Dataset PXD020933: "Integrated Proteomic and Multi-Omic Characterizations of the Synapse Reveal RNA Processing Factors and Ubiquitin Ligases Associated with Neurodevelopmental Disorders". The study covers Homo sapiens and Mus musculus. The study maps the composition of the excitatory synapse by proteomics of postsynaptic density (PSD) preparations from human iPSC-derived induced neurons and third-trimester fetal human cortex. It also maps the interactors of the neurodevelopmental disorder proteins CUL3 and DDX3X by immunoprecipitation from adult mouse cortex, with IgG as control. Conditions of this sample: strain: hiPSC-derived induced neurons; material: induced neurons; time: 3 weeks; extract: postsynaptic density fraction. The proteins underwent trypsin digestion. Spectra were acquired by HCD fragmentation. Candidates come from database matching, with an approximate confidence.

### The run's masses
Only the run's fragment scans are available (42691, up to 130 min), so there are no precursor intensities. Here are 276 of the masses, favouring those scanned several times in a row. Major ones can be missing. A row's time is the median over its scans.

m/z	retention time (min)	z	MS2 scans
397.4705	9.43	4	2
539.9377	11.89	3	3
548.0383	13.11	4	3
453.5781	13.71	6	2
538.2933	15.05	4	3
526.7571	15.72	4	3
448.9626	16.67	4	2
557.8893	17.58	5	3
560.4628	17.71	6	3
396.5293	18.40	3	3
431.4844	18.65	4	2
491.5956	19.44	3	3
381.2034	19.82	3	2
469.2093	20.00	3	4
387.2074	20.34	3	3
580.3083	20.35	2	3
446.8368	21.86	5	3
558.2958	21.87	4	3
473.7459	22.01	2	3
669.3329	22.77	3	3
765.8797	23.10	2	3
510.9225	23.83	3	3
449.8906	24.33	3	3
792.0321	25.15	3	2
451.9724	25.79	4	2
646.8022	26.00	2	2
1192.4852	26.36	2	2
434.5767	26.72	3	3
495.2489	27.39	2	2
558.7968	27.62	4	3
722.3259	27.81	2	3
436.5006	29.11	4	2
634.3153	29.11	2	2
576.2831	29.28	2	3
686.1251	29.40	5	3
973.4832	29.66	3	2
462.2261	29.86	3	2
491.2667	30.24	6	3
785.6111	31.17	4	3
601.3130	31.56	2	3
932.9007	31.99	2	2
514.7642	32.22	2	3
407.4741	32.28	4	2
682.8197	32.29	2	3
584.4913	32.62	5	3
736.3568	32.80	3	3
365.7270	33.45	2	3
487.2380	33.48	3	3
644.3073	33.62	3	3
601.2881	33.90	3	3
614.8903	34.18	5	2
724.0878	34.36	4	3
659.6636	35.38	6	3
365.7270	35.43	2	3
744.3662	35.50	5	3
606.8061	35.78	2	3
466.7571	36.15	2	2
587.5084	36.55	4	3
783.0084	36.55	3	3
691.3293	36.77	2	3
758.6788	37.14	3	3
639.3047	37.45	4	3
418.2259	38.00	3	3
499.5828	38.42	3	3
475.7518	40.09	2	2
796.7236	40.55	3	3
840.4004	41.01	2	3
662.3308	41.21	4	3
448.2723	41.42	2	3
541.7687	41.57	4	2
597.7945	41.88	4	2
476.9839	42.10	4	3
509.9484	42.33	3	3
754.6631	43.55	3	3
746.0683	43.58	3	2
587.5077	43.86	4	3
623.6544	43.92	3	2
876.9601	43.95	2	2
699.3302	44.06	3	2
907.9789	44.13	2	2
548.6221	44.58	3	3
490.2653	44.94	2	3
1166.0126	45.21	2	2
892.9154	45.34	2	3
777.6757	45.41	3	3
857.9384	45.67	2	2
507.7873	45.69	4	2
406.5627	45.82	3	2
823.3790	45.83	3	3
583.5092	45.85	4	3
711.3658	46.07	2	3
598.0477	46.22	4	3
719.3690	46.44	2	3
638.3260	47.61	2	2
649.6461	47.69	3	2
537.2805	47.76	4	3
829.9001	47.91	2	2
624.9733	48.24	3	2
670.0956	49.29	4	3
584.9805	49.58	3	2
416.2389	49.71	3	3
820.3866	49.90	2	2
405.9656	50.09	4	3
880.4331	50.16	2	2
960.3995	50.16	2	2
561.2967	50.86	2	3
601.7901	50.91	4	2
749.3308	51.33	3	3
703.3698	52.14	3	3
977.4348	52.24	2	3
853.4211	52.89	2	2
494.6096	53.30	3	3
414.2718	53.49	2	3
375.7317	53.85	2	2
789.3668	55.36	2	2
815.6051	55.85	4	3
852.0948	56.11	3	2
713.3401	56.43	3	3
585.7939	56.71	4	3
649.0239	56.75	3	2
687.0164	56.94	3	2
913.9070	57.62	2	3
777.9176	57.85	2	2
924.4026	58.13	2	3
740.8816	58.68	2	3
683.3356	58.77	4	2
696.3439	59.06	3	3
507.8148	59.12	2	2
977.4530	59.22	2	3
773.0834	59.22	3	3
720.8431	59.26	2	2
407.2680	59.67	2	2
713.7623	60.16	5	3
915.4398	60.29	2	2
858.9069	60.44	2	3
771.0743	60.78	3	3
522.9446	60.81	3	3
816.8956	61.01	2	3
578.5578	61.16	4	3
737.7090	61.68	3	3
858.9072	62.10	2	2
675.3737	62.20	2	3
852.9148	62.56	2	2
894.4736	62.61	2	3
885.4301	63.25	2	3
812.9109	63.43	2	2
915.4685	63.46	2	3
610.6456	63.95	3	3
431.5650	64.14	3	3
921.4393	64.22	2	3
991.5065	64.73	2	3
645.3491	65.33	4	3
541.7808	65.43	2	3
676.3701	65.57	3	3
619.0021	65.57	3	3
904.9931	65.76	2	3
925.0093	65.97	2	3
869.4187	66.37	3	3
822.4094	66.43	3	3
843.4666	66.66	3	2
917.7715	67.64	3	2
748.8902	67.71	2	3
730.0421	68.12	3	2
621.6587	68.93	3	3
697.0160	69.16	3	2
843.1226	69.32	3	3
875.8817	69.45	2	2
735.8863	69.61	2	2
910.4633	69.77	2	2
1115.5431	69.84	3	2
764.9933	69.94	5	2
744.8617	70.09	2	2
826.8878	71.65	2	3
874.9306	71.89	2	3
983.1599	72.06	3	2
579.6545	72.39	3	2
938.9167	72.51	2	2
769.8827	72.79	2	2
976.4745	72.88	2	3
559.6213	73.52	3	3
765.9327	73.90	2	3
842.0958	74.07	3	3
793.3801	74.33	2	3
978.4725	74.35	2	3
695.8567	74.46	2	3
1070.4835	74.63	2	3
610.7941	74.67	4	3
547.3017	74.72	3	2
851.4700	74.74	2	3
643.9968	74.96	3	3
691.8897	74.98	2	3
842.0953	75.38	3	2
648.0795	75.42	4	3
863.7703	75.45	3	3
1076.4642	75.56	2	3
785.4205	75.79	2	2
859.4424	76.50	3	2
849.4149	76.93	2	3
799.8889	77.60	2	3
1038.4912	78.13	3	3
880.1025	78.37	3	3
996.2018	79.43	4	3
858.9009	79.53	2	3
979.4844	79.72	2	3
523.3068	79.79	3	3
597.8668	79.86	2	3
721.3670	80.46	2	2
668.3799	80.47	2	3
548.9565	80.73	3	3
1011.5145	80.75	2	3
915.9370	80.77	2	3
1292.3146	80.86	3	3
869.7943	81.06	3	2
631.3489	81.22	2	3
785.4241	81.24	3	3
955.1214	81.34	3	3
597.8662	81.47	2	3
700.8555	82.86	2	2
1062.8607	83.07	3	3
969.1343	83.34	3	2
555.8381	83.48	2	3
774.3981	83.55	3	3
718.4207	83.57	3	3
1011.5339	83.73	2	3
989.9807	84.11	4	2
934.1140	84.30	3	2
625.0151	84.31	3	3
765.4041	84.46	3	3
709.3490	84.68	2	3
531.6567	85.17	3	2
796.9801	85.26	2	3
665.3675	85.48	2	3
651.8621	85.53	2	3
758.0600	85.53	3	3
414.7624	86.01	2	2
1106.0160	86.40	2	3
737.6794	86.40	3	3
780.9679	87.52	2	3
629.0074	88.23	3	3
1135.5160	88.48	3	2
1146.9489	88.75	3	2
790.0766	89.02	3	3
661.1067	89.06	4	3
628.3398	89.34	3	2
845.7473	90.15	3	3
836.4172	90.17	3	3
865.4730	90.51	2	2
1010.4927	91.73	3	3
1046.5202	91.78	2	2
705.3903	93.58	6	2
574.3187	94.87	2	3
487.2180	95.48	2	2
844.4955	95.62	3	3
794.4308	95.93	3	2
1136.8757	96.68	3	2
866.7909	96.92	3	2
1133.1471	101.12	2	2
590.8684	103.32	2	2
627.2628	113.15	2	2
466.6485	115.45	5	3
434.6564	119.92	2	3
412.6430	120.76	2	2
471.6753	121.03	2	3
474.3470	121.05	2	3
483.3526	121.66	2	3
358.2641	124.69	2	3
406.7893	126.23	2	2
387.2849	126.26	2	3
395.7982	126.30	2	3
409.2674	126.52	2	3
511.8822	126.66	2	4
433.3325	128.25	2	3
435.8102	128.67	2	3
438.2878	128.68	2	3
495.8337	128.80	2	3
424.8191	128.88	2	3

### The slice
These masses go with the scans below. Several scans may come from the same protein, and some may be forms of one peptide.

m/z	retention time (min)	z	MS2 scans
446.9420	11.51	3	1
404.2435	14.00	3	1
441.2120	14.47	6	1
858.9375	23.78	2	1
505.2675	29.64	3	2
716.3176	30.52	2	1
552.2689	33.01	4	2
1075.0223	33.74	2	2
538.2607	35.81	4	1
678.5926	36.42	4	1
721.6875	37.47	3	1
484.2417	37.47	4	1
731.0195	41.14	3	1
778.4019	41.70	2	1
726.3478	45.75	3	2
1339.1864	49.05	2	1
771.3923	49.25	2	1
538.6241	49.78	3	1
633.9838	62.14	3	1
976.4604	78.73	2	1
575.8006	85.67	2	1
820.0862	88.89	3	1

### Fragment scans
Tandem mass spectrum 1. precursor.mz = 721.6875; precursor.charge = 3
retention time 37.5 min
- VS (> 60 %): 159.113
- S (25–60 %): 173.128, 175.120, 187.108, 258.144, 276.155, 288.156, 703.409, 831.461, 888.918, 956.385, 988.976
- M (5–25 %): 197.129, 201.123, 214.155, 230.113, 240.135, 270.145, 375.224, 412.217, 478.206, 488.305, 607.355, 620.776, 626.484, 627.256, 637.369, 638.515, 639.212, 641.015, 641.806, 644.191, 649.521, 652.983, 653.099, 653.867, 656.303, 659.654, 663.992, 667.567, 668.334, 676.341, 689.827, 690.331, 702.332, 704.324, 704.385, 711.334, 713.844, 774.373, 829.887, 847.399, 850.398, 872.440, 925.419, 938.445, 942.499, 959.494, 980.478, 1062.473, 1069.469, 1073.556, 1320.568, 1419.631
Matched peaks: 276.155 (y2 +EK), 925.419 (y7), 1062.473 (y8 +H), 1320.568 (y10 +EE), 1419.631 (y11 +V), 774.373 (y12^2+ +K), 888.918 (y14^2+ +TQ), 938.445 (y15^2+ +V), 988.976 (y16^2+ +T), 659.654 (y16^3+), 187.108 (b2 +SV), 288.156 (b3 +T), 258.144 (y2-H2O), 829.887 (y13-NH3^2+), 270.145 (b3-H2O), 159.113 (a2)
Top hit: SVTVTQKVEEHE(me)ETFEEK
Conf.: long shot
Other candidates: SVTVTQKVEEHEE(me)TFEEK (long shot); SVTVTQKVEEHEETFE(me)EK (long shot)

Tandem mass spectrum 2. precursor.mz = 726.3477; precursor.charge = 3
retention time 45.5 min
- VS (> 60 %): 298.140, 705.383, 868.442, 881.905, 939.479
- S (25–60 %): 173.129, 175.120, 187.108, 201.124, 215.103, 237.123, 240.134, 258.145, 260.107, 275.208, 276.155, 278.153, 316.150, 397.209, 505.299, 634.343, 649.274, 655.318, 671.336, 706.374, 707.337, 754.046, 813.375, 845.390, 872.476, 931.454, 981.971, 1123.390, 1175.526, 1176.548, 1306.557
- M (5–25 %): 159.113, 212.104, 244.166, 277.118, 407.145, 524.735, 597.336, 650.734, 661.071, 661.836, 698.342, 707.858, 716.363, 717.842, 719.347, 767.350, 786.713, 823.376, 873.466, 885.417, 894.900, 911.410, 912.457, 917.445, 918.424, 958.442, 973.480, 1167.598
Matched peaks: 276.155 (y2 +EK), 911.410 (y7), 524.735 (y8^2+ +H), 1306.557 (y10 +EE), 767.350 (y12^2+ +KV), 881.905 (y14^2+ +TQ), 931.454 (y15^2+ +V), 981.971 (y16^2+ +T), 215.103 (b2 +(fo)-SV), 316.150 (b3 +T), 698.342 (b12^2+), 813.375 (b14^2+ +ET), 258.145 (y2-H2O), 298.140 (b3-H2O), 397.209 (b4-H2O), 187.108 (a2)
Top hit: (fo)-SVTVTQKVEEHEETFEEK
Conf.: toss-up
Other candidates: S(fo)VTVTQKVEEHEETFEEK (long shot)

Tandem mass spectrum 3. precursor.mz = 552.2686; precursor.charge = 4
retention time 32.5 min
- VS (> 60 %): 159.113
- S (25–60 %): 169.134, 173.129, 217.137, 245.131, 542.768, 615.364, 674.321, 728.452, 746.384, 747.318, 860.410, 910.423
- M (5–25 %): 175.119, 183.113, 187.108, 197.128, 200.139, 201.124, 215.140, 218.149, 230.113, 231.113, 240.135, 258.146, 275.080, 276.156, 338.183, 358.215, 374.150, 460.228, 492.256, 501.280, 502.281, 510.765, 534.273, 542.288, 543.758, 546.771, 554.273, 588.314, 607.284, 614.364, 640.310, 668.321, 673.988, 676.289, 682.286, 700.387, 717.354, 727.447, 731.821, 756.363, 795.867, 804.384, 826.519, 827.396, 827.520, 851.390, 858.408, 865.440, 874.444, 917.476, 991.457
Matched peaks: 276.156 (y2 +EK), 682.286 (y10^2+), 731.821 (y11^2+ +V), 795.867 (y12^2+ +K), 910.423 (y14^2+ +TQ), 607.284 (y14^3+), 640.310 (y15^3+ +V), 673.988 (y16^3+ +T), 187.108 (b2 +SV), 258.146 (y2-H2O), 851.390 (y13-NH3^2+), 542.288 (b10-H2O^2+), 159.113 (a2), 674.321 (y16^3+ isotope)
Top hit: SVTVTQKVEEH(cam)EETFEEK
Conf.: long shot

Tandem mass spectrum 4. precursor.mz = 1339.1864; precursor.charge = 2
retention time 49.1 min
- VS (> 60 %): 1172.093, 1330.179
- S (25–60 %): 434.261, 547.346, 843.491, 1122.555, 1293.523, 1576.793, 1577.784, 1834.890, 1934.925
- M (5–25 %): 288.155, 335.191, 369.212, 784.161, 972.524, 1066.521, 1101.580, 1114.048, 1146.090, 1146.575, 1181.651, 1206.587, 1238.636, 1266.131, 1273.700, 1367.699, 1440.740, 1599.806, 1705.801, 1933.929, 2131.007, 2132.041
Matched peaks: 335.191 (y3 +STK), 434.261 (y4 +V), 547.346 (y5 +L), 1181.651 (y10), 1576.793 (y13 +HEE), 1705.801 (y14 +E), 1834.890 (y15 +E), 1933.929 (y16 +V), 1146.090 (y19^2+ +TQK), 288.155 (b3 +SVT), 843.491 (b8), 972.524 (b9 +E), 1101.580 (b10 +E), 1238.636 (b11 +H), 1367.699 (b12 +E), 2131.007 (b18), 1122.555 (b19^2+ +L), 1172.093 (b20^2+ +V), 1266.131 (b22^2+ +ST), 369.212 (b4-H2O), 1114.048 (b19-NH3^2+), 1206.587 (b21-H2O^2+), 1330.179 (parent-H2O^2+), 1577.784 (y13 isotope)
Top hit: SVTVTQKVEEHEETFEEKLVSTK
Conf.: near certain

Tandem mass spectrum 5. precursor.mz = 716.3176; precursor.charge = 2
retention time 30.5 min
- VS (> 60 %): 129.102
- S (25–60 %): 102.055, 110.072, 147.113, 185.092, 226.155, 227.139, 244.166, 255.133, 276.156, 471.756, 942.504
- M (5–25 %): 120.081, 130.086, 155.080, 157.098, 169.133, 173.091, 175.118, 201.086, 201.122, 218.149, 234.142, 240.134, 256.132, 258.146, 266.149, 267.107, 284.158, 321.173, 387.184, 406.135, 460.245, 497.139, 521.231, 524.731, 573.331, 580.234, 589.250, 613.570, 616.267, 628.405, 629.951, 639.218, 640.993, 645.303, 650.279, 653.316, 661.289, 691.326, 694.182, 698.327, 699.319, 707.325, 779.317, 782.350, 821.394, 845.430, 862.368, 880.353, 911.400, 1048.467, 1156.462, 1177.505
Matched peaks: 147.113 (y1 +K), 276.156 (y2 +E), 653.316 (y5 +TFE), 782.350 (y6 +E), 911.400 (y7 +E), 1048.467 (y8 +H), 524.731 (y8^2+), 1177.505 (y9 +E), 589.250 (y9^2+), 255.133 (b2 +(+26)-VE), 521.231 (b4 +EH), 650.279 (b5 +E), 779.317 (b6 +E), 880.353 (b7 +T), 1156.462 (b9 +FE), 129.102 (y1-H2O), 130.086 (y1-NH3), 258.146 (y2-H2O), 387.184 (y3-H2O), 862.368 (b7-H2O), 227.139 (a2), 707.325 (parent-H2O^2+), 102.055 (E immonium), 110.072 (H immonium), 120.081 (F immonium)
Top hit: (+26)-VEEHEETFEEK
Conf.: likely

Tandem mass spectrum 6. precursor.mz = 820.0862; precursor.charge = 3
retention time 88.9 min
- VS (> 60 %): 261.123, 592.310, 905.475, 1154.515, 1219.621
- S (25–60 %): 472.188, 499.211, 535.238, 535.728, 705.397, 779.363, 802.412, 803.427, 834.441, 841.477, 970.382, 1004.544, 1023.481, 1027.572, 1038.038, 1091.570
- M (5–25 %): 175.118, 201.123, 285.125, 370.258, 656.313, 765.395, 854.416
Matched peaks: no assignments
Top hit: unidentified

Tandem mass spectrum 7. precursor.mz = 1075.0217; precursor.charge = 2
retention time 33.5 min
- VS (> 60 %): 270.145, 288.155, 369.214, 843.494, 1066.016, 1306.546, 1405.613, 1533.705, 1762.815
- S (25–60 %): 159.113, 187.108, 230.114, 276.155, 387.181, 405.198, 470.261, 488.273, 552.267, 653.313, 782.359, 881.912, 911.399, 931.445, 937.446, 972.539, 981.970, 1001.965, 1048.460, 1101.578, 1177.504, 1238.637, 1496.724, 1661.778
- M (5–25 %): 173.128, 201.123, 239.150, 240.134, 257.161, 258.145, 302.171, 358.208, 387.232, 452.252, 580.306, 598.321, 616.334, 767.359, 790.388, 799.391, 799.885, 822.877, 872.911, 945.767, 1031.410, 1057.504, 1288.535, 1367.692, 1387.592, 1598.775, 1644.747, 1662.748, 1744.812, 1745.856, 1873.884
Relative to scan 4, this peptide measures about 528.33 Da lighter. Shared peaks include that scan's b3, b8, b9, b10, b11 and b12. Shifted by that mass, divided by the ion's charge: that scan's b22^2+ to 1001.965 (b17^2+ here), y10 to 653.313 (y5 here), y13 to 1048.460 (y8 here), y15 to 1306.546 (y10 here), y16 to 1405.613 (y11 here).
Matched peaks: 276.155 (y2 +EK), 405.198 (y3 +E), 552.267 (y4 +F), 653.313 (y5 +T), 782.359 (y6 +E), 911.399 (y7 +E), 1048.460 (y8 +H), 1177.504 (y9 +E), 1306.546 (y10 +E), 1405.613 (y11 +V), 1533.705 (y12 +K), 767.359 (y12^2+), 1661.778 (y13 +Q), 1762.815 (y14 +T), 881.912 (y14^2+), 931.445 (y15^2+ +V), 981.970 (y16^2+ +T), 187.108 (b2 +SV), 288.155 (b3 +T), 488.273 (b5 +VT), 616.334 (b6 +Q), 843.494 (b8 +KV), 972.539 (b9 +E), 1101.578 (b10 +E), 1238.637 (b11 +H), 1367.692 (b12 +E), 1496.724 (b13 +E), 799.391 (b14^2+ +T), 1873.884 (b16 +FE), 937.446 (b16^2+), 1001.965 (b17^2+ +E), 258.145 (y2-H2O), 1288.535 (y10-H2O), 1387.592 (y11-H2O), 1644.747 (y13-NH3), 822.877 (y13-NH3^2+), 270.145 (b3-H2O), 369.214 (b4-H2O), 470.261 (b5-H2O), 598.321 (b6-H2O), 790.388 (b14-H2O^2+), 159.113 (a2), 1066.016 (parent-H2O^2+), 173.128 (VT-CO internal), 201.123 (VT internal), 230.114 (TQ internal), 257.161 (QK internal), 302.171 (TVT internal), 358.208 (TQK internal), 799.885 (b14^2+ isotope)
Top hit: SVTVTQKVEEHEETFEEK
Conf.: near certain

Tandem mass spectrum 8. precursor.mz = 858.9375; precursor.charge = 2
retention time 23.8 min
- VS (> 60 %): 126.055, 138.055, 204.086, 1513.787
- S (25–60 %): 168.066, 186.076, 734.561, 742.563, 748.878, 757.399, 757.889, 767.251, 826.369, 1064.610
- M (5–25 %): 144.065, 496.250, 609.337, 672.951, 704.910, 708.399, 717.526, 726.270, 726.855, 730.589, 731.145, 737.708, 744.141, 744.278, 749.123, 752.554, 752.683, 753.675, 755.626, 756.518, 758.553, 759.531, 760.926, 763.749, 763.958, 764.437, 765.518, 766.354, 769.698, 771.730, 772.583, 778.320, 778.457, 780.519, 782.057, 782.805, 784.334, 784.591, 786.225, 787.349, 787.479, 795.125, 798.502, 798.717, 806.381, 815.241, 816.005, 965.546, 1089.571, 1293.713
Matched peaks: 806.381 (y7), 1089.571 (y10 +AIV), 496.250 (b5), 609.337 (b6 +I), 708.399 (b7 +V), 965.546 (b9 +KE), 1064.610 (b10 +V), 1293.713 (b12 +TQ), 138.055 (oxonium HexNAc fragment), 144.065 (oxonium HexNAc fragment), 168.066 (oxonium HexNAc-2H2O), 186.076 (oxonium HexNAc-H2O), 204.086 (oxonium HexNAc), 757.399 (Y0^2+), 1513.787 (Y0)
Top hit: VTSHAIVKEVTQSD + O-linked sugar of composition HexNAc1 (+203.079 Da) (site open)
Conf.: very likely

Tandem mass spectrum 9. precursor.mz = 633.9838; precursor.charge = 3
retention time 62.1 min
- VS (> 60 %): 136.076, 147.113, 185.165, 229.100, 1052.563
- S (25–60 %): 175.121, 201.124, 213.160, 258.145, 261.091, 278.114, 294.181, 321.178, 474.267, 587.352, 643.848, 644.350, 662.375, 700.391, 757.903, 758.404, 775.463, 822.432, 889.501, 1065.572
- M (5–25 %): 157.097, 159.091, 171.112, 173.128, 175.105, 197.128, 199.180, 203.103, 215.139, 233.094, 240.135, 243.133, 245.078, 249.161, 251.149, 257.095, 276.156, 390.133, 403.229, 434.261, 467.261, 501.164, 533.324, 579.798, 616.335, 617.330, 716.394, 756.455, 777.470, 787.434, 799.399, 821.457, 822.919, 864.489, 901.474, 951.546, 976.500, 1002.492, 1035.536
Matched peaks: 147.113 (y1 +K), 276.156 (y2 +E), 1002.492 (y9), 579.798 (y10^2+ +R), 643.848 (y11^2+ +K), 700.391 (y12^2+ +I), 757.903 (y13^2+ +D), 822.432 (y14^2+ +E), 257.095 (b2 +C(pyrocam)I), 501.164 (b4 +ED), 258.145 (y2-H2O), 229.100 (a2), 159.091 (W immonium), 644.350 (y11^2+ isotope), 758.404 (y13^2+ isotope)
Top hit: C(pyrocam)IEDIKRPGEWSGLEK
Conf.: likely

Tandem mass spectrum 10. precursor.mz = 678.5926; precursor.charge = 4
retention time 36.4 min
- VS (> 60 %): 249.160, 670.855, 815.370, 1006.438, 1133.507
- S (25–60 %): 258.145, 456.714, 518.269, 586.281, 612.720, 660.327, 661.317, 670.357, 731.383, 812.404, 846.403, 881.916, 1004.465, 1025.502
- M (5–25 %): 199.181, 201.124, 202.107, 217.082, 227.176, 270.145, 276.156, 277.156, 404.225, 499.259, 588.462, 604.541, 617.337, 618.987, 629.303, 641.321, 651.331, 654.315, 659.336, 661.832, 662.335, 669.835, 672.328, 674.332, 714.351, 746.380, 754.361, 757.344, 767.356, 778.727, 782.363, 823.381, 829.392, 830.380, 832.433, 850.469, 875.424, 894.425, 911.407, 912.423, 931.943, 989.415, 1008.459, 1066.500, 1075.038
Matched peaks: 276.156 (y2 +EK), 782.363 (y6), 911.407 (y7 +E), 767.356 (y12^2+), 881.916 (y14^2+ +TQ), 1075.038 (y18^2+), 778.727 (y19^3+ +K(cam)), 812.404 (y20^3+ +T), 277.156 (b2 +YI), 850.469 (b7), 832.433 (b14^2+), 258.145 (y2-H2O), 1066.500 (y18-NH3^2+), 249.160 (a2), 674.332 (parent-NH3^4+)
Top hit: YITK(cam)SVTVTQKVEEHEETFEEK
Conf.: long shot

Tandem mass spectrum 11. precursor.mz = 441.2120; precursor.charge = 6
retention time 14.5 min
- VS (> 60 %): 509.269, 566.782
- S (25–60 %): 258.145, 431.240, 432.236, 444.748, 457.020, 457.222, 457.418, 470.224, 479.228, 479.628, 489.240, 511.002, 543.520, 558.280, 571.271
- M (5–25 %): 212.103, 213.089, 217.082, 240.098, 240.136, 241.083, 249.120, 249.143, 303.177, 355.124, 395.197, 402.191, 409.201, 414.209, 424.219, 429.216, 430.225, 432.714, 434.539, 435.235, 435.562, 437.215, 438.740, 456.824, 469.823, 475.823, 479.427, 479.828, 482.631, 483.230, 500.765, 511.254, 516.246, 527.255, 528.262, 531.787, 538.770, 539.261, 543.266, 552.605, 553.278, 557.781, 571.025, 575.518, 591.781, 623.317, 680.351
Matched peaks: no assignments
Top hit: unidentified

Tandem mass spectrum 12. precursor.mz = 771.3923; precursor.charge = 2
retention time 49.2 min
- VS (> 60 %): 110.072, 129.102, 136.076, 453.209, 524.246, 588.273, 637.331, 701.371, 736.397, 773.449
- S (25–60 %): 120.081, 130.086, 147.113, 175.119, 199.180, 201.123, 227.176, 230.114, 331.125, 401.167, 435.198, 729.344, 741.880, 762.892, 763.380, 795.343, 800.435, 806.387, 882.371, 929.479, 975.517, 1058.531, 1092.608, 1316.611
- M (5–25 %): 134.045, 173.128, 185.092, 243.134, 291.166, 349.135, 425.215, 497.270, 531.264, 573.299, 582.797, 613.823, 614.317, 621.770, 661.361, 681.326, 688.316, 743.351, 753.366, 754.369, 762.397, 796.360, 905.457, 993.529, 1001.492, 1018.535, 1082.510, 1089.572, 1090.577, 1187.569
Matched peaks: 134.045 (y1 +D), 349.135 (y3 +QS), 806.387 (y7), 905.457 (y8 +V), 1018.535 (y9 +I), 1089.572 (y10 +A), 613.823 (y11^2+ +H), 201.123 (b2 +VT), 453.209 (b4 +S(fo)H), 524.246 (b5 +A), 637.331 (b6 +I), 736.397 (b7 +V), 993.529 (b9 +KE), 497.270 (b9^2+), 1092.608 (b10 +V), 661.361 (b12^2+ +TQ), 331.125 (y3-H2O), 435.198 (b4-H2O), 975.517 (b9-H2O), 173.128 (a2), 425.215 (a4), 762.397 (parent-H2O^2+), 110.072 (H immonium), 762.892 (parent-H2O^2+ isotope), 1090.577 (y10 isotope)
Top hit: VTS(fo)HAIVKEVTQSD
Conf.: toss-up
Other candidates: (fo)-VTSHAIVKEVTQSD (long shot)

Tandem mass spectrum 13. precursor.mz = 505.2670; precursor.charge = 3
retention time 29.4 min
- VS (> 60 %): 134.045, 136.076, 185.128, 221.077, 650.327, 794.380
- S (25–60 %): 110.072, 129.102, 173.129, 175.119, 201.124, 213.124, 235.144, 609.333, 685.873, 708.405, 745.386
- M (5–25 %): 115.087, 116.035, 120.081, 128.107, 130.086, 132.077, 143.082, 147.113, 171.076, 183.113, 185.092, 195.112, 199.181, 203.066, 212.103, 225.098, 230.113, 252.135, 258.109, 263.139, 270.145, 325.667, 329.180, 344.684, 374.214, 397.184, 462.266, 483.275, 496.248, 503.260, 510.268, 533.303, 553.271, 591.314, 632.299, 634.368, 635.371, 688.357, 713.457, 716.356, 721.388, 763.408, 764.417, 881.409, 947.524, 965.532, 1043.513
Matched peaks: 134.045 (y1 +D), 221.077 (y2 +S), 201.124 (b2 +VT), 496.248 (b5 +SHA), 609.333 (b6 +I), 708.405 (b7 +V), 965.532 (b9 +KE), 483.275 (b9^2+), 116.035 (y1-H2O), 203.066 (y2-H2O), 183.113 (b2-H2O), 270.145 (b3-H2O), 947.524 (b9-H2O), 173.129 (a2), 329.180 (VTQ internal), 397.184 (TSHA internal), 110.072 (H immonium)
Top hit: VTSHAIVKEVTQSD
Conf.: near certain

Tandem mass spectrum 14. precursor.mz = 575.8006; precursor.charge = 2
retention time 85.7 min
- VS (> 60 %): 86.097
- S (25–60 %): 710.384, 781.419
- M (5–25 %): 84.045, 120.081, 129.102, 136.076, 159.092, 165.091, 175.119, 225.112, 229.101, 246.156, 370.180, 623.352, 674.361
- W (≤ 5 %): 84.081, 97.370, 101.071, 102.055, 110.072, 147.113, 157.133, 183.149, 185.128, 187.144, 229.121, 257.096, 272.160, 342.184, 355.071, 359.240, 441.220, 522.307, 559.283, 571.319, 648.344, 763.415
Matched peaks: 175.119 (y1 +R), 246.156 (y2 +A), 359.240 (y3 +L), 522.307 (y4 +Y), 623.352 (y5 +T), 710.384 (y6 +S), 781.419 (y7 +A), 257.096 (b2 +C(pyrocam)L), 370.180 (b3 +L), 441.220 (b4 +A), 763.415 (y7-H2O), 229.101 (a2), 342.184 (a3), 157.133 (LA-CO internal), 185.128 (LA internal), 272.160 (LAS internal), 86.097 (L/I immonium), 136.076 (Y immonium)
Top hit: C(pyrocam)LLASTYLAR
Conf.: likely

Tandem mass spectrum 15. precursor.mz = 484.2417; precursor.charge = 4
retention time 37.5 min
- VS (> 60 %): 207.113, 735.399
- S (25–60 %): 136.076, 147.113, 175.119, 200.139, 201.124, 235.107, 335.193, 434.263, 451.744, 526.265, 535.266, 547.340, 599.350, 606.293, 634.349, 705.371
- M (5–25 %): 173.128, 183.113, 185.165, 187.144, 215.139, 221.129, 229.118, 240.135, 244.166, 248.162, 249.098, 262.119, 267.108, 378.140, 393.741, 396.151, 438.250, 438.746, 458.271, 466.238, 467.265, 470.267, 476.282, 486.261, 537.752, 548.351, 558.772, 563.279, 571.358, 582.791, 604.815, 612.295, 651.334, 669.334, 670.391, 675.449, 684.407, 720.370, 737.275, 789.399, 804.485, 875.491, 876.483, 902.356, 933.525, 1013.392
Against scan 4, this peptide measures about 743.42 Da lighter. Shared peaks include scan 4's y3, y4 and y5.
Matched peaks: 147.113 (y1 +K), 248.162 (y2 +T), 335.193 (y3 +S), 434.263 (y4 +V), 547.340 (y5 +L), 675.449 (y6 +K), 804.485 (y7 +E), 933.525 (y8 +E), 467.265 (y8^2+), 720.370 (y12^2+), 526.265 (y13^3+ +H), 612.295 (y15^3+ +EE), 229.118 (b2 +VE), 393.741 (y7-H2O^2+), 201.124 (a2), 378.140 (EEH-H2O internal), 396.151 (EEH internal)
Top hit: VEEHEETFEEKLVSTK
Conf.: near certain

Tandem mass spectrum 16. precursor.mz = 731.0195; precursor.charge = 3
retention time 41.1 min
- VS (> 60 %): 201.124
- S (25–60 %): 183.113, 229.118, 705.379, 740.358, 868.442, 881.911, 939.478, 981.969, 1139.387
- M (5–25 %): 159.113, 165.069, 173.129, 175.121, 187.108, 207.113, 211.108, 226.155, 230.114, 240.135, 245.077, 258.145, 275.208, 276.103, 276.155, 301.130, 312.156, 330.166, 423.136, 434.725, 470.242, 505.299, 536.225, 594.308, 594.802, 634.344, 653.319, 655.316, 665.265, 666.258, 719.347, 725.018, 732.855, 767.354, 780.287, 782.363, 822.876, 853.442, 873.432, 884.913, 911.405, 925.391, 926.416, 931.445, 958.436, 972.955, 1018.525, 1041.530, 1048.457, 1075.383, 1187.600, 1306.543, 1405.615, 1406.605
Relative to scan 7, this peptide measures about 42.01 Da heavier. The peaks in common include scan 7's y7, y8, y10, y11, y12^2+, y14^2+, y15^2+ and y16^2+. Shifted by that mass: scan 7's b2 to 229.118, b3 to 330.166.
Matched peaks: 276.155 (y2 +EK), 653.319 (y5 +TFE), 782.363 (y6 +E), 911.405 (y7 +E), 1048.457 (y8 +H), 1306.543 (y10 +EE), 1405.615 (y11 +V), 767.354 (y12^2+ +K), 881.911 (y14^2+ +TQ), 931.445 (y15^2+ +V), 981.969 (y16^2+ +T), 229.118 (b2 +(ac)-SV), 330.166 (b3 +T), 258.145 (y2-H2O), 822.876 (y13-NH3^2+), 972.955 (y16-H2O^2+), 211.108 (b2-H2O), 312.156 (b3-H2O), 201.124 (a2), 725.018 (parent-H2O^3+), 230.114 (TQ internal)
Top hit: (ac)-SVTVTQKVEEHEETFEEK
Conf.: very likely

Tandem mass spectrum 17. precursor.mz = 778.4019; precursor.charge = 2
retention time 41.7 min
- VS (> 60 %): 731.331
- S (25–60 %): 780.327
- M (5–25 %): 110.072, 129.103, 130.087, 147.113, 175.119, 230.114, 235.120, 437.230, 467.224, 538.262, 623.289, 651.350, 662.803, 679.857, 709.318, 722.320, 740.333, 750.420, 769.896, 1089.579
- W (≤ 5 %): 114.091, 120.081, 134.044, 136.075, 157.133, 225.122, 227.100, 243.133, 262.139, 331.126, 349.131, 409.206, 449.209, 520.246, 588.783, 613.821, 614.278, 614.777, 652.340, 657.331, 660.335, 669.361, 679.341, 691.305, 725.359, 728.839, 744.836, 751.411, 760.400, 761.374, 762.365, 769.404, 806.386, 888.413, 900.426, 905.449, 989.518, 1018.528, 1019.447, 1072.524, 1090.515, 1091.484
Compared with scan 13, this peptide measures about 42.01 Da heavier. Shared peaks include scan 13's y1. Shifted by that mass: that scan's b2 to 243.133, b5 to 538.262, b6 to 651.350, b7 to 750.420.
Matched peaks: 134.044 (y1 +D), 349.131 (y3 +QS), 806.386 (y7), 905.449 (y8 +V), 1018.528 (y9 +I), 1089.579 (y10 +A), 613.821 (y11^2+ +H), 657.331 (y12^2+ +S), 243.133 (b2 +(ac)-VT), 467.224 (b4 +SH), 538.262 (b5 +A), 651.350 (b6 +I), 750.420 (b7 +V), 331.126 (y3-H2O), 225.122 (b2-H2O), 449.209 (b4-H2O), 520.246 (b5-H2O), 114.091 (a1), 769.404 (parent-H2O^2+), 769.896 (parent-NH3^2+), 110.072 (H immonium)
Top hit: (ac)-VTSHAIVKEVTQSD
Conf.: very likely

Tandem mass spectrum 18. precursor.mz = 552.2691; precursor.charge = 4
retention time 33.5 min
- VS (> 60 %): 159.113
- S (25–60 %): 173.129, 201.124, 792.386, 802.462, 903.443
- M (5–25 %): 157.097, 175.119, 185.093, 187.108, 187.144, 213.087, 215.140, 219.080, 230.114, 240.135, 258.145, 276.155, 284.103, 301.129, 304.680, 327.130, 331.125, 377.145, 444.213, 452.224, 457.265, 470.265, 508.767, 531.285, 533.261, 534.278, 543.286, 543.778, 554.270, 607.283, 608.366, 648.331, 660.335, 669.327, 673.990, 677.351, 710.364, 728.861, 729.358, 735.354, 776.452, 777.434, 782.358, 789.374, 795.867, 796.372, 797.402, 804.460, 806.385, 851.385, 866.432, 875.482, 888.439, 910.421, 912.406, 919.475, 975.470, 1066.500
Matched peaks: 276.155 (y2 +EK), 782.358 (y6), 795.867 (y12^2+), 910.421 (y14^2+ +TQ), 607.283 (y14^3+), 673.990 (y16^3+ +TV), 187.108 (b2 +SV), 648.331 (b11^2+), 258.145 (y2-H2O), 851.385 (y13-NH3^2+), 470.265 (b5-H2O), 159.113 (a2), 796.372 (y12^2+ isotope)
Top hit: SVTVTQKVEEH(cam)EETFEEK
Conf.: long shot
Other candidates: SVTVTQK(cam)VEEHEETFEEK (long shot)

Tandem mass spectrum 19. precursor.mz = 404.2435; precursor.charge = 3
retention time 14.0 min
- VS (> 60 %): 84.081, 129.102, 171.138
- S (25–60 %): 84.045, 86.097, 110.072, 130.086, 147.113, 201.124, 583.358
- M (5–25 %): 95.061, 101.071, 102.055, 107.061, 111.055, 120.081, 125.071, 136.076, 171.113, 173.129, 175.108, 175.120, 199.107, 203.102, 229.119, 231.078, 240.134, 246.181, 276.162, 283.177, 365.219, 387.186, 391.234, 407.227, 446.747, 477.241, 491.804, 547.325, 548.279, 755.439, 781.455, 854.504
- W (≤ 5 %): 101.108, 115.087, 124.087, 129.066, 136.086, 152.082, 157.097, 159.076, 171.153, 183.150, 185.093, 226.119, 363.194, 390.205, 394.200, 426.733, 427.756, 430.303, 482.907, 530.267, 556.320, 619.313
Matched peaks: 147.113 (y1 +K), 246.181 (y2 +V), 430.303 (y4 +AI), 755.439 (y7 +TSH), 854.504 (y8 +V), 427.756 (y8^2+), 491.804 (y9^2+ +K), 556.320 (y10^2+ +E), 229.119 (b2 +VE), 426.733 (b8^2+), 129.102 (y1-H2O), 130.086 (y1-NH3), 547.325 (y10-H2O^2+), 201.124 (a2), 84.045 (E-H2O immonium), 84.081 (K-NH3 immonium), 86.097 (L/I immonium), 101.108 (K immonium), 102.055 (E immonium), 110.072 (H immonium)
Top hit: VEKVTSHAIVK
Conf.: near certain

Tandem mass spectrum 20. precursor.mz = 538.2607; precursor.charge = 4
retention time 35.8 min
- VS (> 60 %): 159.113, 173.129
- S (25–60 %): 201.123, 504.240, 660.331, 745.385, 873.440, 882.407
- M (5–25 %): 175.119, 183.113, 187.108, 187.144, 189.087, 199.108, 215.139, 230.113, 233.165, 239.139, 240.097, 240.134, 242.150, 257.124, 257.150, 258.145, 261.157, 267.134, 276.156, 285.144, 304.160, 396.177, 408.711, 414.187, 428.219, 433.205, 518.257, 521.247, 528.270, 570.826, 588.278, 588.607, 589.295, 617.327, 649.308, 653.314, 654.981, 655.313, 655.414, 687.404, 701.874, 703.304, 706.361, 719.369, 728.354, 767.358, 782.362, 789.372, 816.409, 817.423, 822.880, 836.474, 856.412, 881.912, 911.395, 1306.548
Matched peaks: 276.156 (y2 +EK), 653.314 (y5 +TFE), 782.362 (y6 +E), 911.395 (y7 +E), 1306.548 (y10 +EEH), 703.304 (y11^2+ +V), 767.358 (y12^2+ +K), 881.912 (y14^2+ +TQ), 588.278 (y14^3+), 654.981 (y16^3+ +TV), 187.108 (b2 +SV), 258.145 (y2-H2O), 822.880 (y13-NH3^2+), 159.113 (a2), 588.607 (y14^3+ isotope), 655.313 (y16^3+ isotope), 882.407 (y14^2+ isotope)
Top hit: SVTVTQKVEEHEETFEEK at M+1
Conf.: toss-up
Other candidates: SVTVTQ(deam)KVEEHEETFEEK (long shot)

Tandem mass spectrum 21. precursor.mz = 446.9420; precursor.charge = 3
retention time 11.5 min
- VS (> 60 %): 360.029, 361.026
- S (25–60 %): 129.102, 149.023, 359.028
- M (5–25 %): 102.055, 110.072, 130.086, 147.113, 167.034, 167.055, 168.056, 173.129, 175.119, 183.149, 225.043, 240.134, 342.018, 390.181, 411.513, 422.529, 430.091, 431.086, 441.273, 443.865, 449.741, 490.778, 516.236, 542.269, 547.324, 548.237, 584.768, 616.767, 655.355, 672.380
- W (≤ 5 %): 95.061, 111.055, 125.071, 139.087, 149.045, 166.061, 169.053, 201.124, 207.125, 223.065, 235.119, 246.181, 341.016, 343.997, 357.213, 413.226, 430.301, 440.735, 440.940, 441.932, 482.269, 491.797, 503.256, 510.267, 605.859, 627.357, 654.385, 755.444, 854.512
Against scan 19, the neutral mass is about 128.10 Da heavier. Recurring here: scan 19's y1, y2, y4, y7 and y8. Shifted by that mass, divided by the ion's charge: scan 19's b2 to 357.213 (b3 here), b8^2+ to 490.778 (b9^2+ here).
Matched peaks: 147.113 (y1 +K), 246.181 (y2 +V), 430.301 (y4 +AI), 654.385 (y6 +SH), 755.444 (y7 +T), 854.512 (y8 +V), 605.859 (y11^2+ +VEK), 357.213 (b3 +KVE), 490.778 (b9^2+), 547.324 (b10^2+ +I), 129.102 (y1-H2O), 130.086 (y1-NH3), 482.269 (b9-NH3^2+), 440.940 (parent-H2O^3+), 102.055 (E immonium), 110.072 (H immonium)
Top hit: KVEKVTSHAIVK
Conf.: very likely

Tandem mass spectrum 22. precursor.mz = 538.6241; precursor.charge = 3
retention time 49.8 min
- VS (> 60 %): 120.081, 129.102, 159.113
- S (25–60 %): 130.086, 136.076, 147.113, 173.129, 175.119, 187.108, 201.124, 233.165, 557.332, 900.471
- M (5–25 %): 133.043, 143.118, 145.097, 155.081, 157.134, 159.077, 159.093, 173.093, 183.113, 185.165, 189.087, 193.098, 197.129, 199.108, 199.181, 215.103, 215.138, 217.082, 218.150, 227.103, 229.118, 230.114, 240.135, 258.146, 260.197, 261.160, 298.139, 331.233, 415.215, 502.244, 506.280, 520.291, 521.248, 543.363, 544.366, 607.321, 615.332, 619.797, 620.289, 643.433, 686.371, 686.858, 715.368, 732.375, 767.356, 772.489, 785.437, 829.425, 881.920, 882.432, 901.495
Matched peaks: 147.113 (y1 +K), 260.197 (y2 +L), 331.233 (y3 +A), 557.332 (y5 +PE), 686.371 (y6 +E), 785.437 (y7 +V), 900.471 (y8 +D), 502.244 (b4), 615.332 (b5 +L), 829.425 (b7 +VD), 415.215 (b7^2+), 129.102 (y1-H2O), 130.086 (y1-NH3), 133.043 (C(cam) immonium)
Top hit: NKVC(cam)LVDVEPEALK
Conf.: near certain

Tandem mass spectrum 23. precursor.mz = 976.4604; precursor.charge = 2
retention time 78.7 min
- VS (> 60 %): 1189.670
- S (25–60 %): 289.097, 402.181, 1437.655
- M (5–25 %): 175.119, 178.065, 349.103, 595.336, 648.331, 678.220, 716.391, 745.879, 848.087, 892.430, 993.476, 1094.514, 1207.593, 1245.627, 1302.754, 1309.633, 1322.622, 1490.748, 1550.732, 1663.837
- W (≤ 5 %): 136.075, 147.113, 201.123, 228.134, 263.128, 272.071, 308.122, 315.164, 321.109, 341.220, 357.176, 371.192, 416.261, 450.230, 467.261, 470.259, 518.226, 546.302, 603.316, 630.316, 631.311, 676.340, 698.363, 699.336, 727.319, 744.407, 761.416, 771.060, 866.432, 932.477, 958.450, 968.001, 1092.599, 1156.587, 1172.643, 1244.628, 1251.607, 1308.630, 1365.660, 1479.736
Matched peaks: 175.119 (y1 +R), 416.261 (y3 +QL), 676.340 (y5 +ME), 892.430 (y7 +SE), 993.476 (y8 +T), 1094.514 (y9 +T), 1207.593 (y10 +L), 1322.622 (y11 +D), 1437.655 (y12 +D), 1550.732 (y13 +L), 1663.837 (y14 +L), 289.097 (b2 +C(cam)Q), 402.181 (b3 +L), 272.071 (b2-NH3), 727.319 (b6-H2O), 371.192 (EQL internal), 470.259 (QLLD internal)
Top hit: C(cam)QLLDDLTTSEMEQLR
Conf.: near certain

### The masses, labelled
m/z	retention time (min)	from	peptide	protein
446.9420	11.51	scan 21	KVEKVTSHAIVK	NEFM
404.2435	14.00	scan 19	VEKVTSHAIVK	NEFM
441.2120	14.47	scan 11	not assigned	-
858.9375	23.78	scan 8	VTSHAIVKEVTQSD and O-linked sugar of composition HexNAc1 (+203.079 Da), position not fixed by the fragments	NEFM
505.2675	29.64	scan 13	VTSHAIVKEVTQSD	NEFM
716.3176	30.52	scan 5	(+26)-VEEHEETFEEK (uncertain)	NEFM, if the peptide is right
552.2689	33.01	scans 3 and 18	SVTVTQKVEEH(cam)EETFEEK (only a guess)	NEFM, if the peptide is right
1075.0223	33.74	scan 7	SVTVTQKVEEHEETFEEK	NEFM
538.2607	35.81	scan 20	SVTVTQKVEEHEETFEEK at M+1 (uncertain)	NEFM
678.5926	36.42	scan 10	YITK(cam)SVTVTQKVEEHEETFEEK (only a guess)	NEFM, if the peptide is right
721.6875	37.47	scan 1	SVTVTQKVEEHE(me)ETFEEK (site uncertain)	NEFM
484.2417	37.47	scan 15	VEEHEETFEEKLVSTK	NEFM
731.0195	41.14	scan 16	(ac)-SVTVTQKVEEHEETFEEK	NEFM
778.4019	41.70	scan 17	(ac)-VTSHAIVKEVTQSD	NEFM
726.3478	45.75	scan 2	(fo)-SVTVTQKVEEHEETFEEK (site uncertain)	NEFM
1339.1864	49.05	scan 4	SVTVTQKVEEHEETFEEKLVSTK	NEFM
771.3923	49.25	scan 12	VTS(fo)HAIVKEVTQSD (site uncertain)	NEFM
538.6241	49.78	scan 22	NKVC(cam)LVDVEPEALK	MPP3
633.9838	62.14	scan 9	C(pyrocam)IEDIKRPGEWSGLEK (uncertain)	USP24, if the peptide is right
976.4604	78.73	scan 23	C(cam)QLLDDLTTSEMEQLR	USP24
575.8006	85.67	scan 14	C(pyrocam)LLASTYLAR (uncertain)	USP24, if the peptide is right
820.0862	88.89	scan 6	not assigned	-

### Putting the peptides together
- Scans 1, 2, 4, 7, 8, 12, 13, 15, 16, 17, 19, 20 and 21: 6 peptides of Neurofilament medium polypeptide (NEFM, P07197). These scans cover residues 876-916 of its 916 residues. Scans 3, 5, 10 and 18 may belong here too.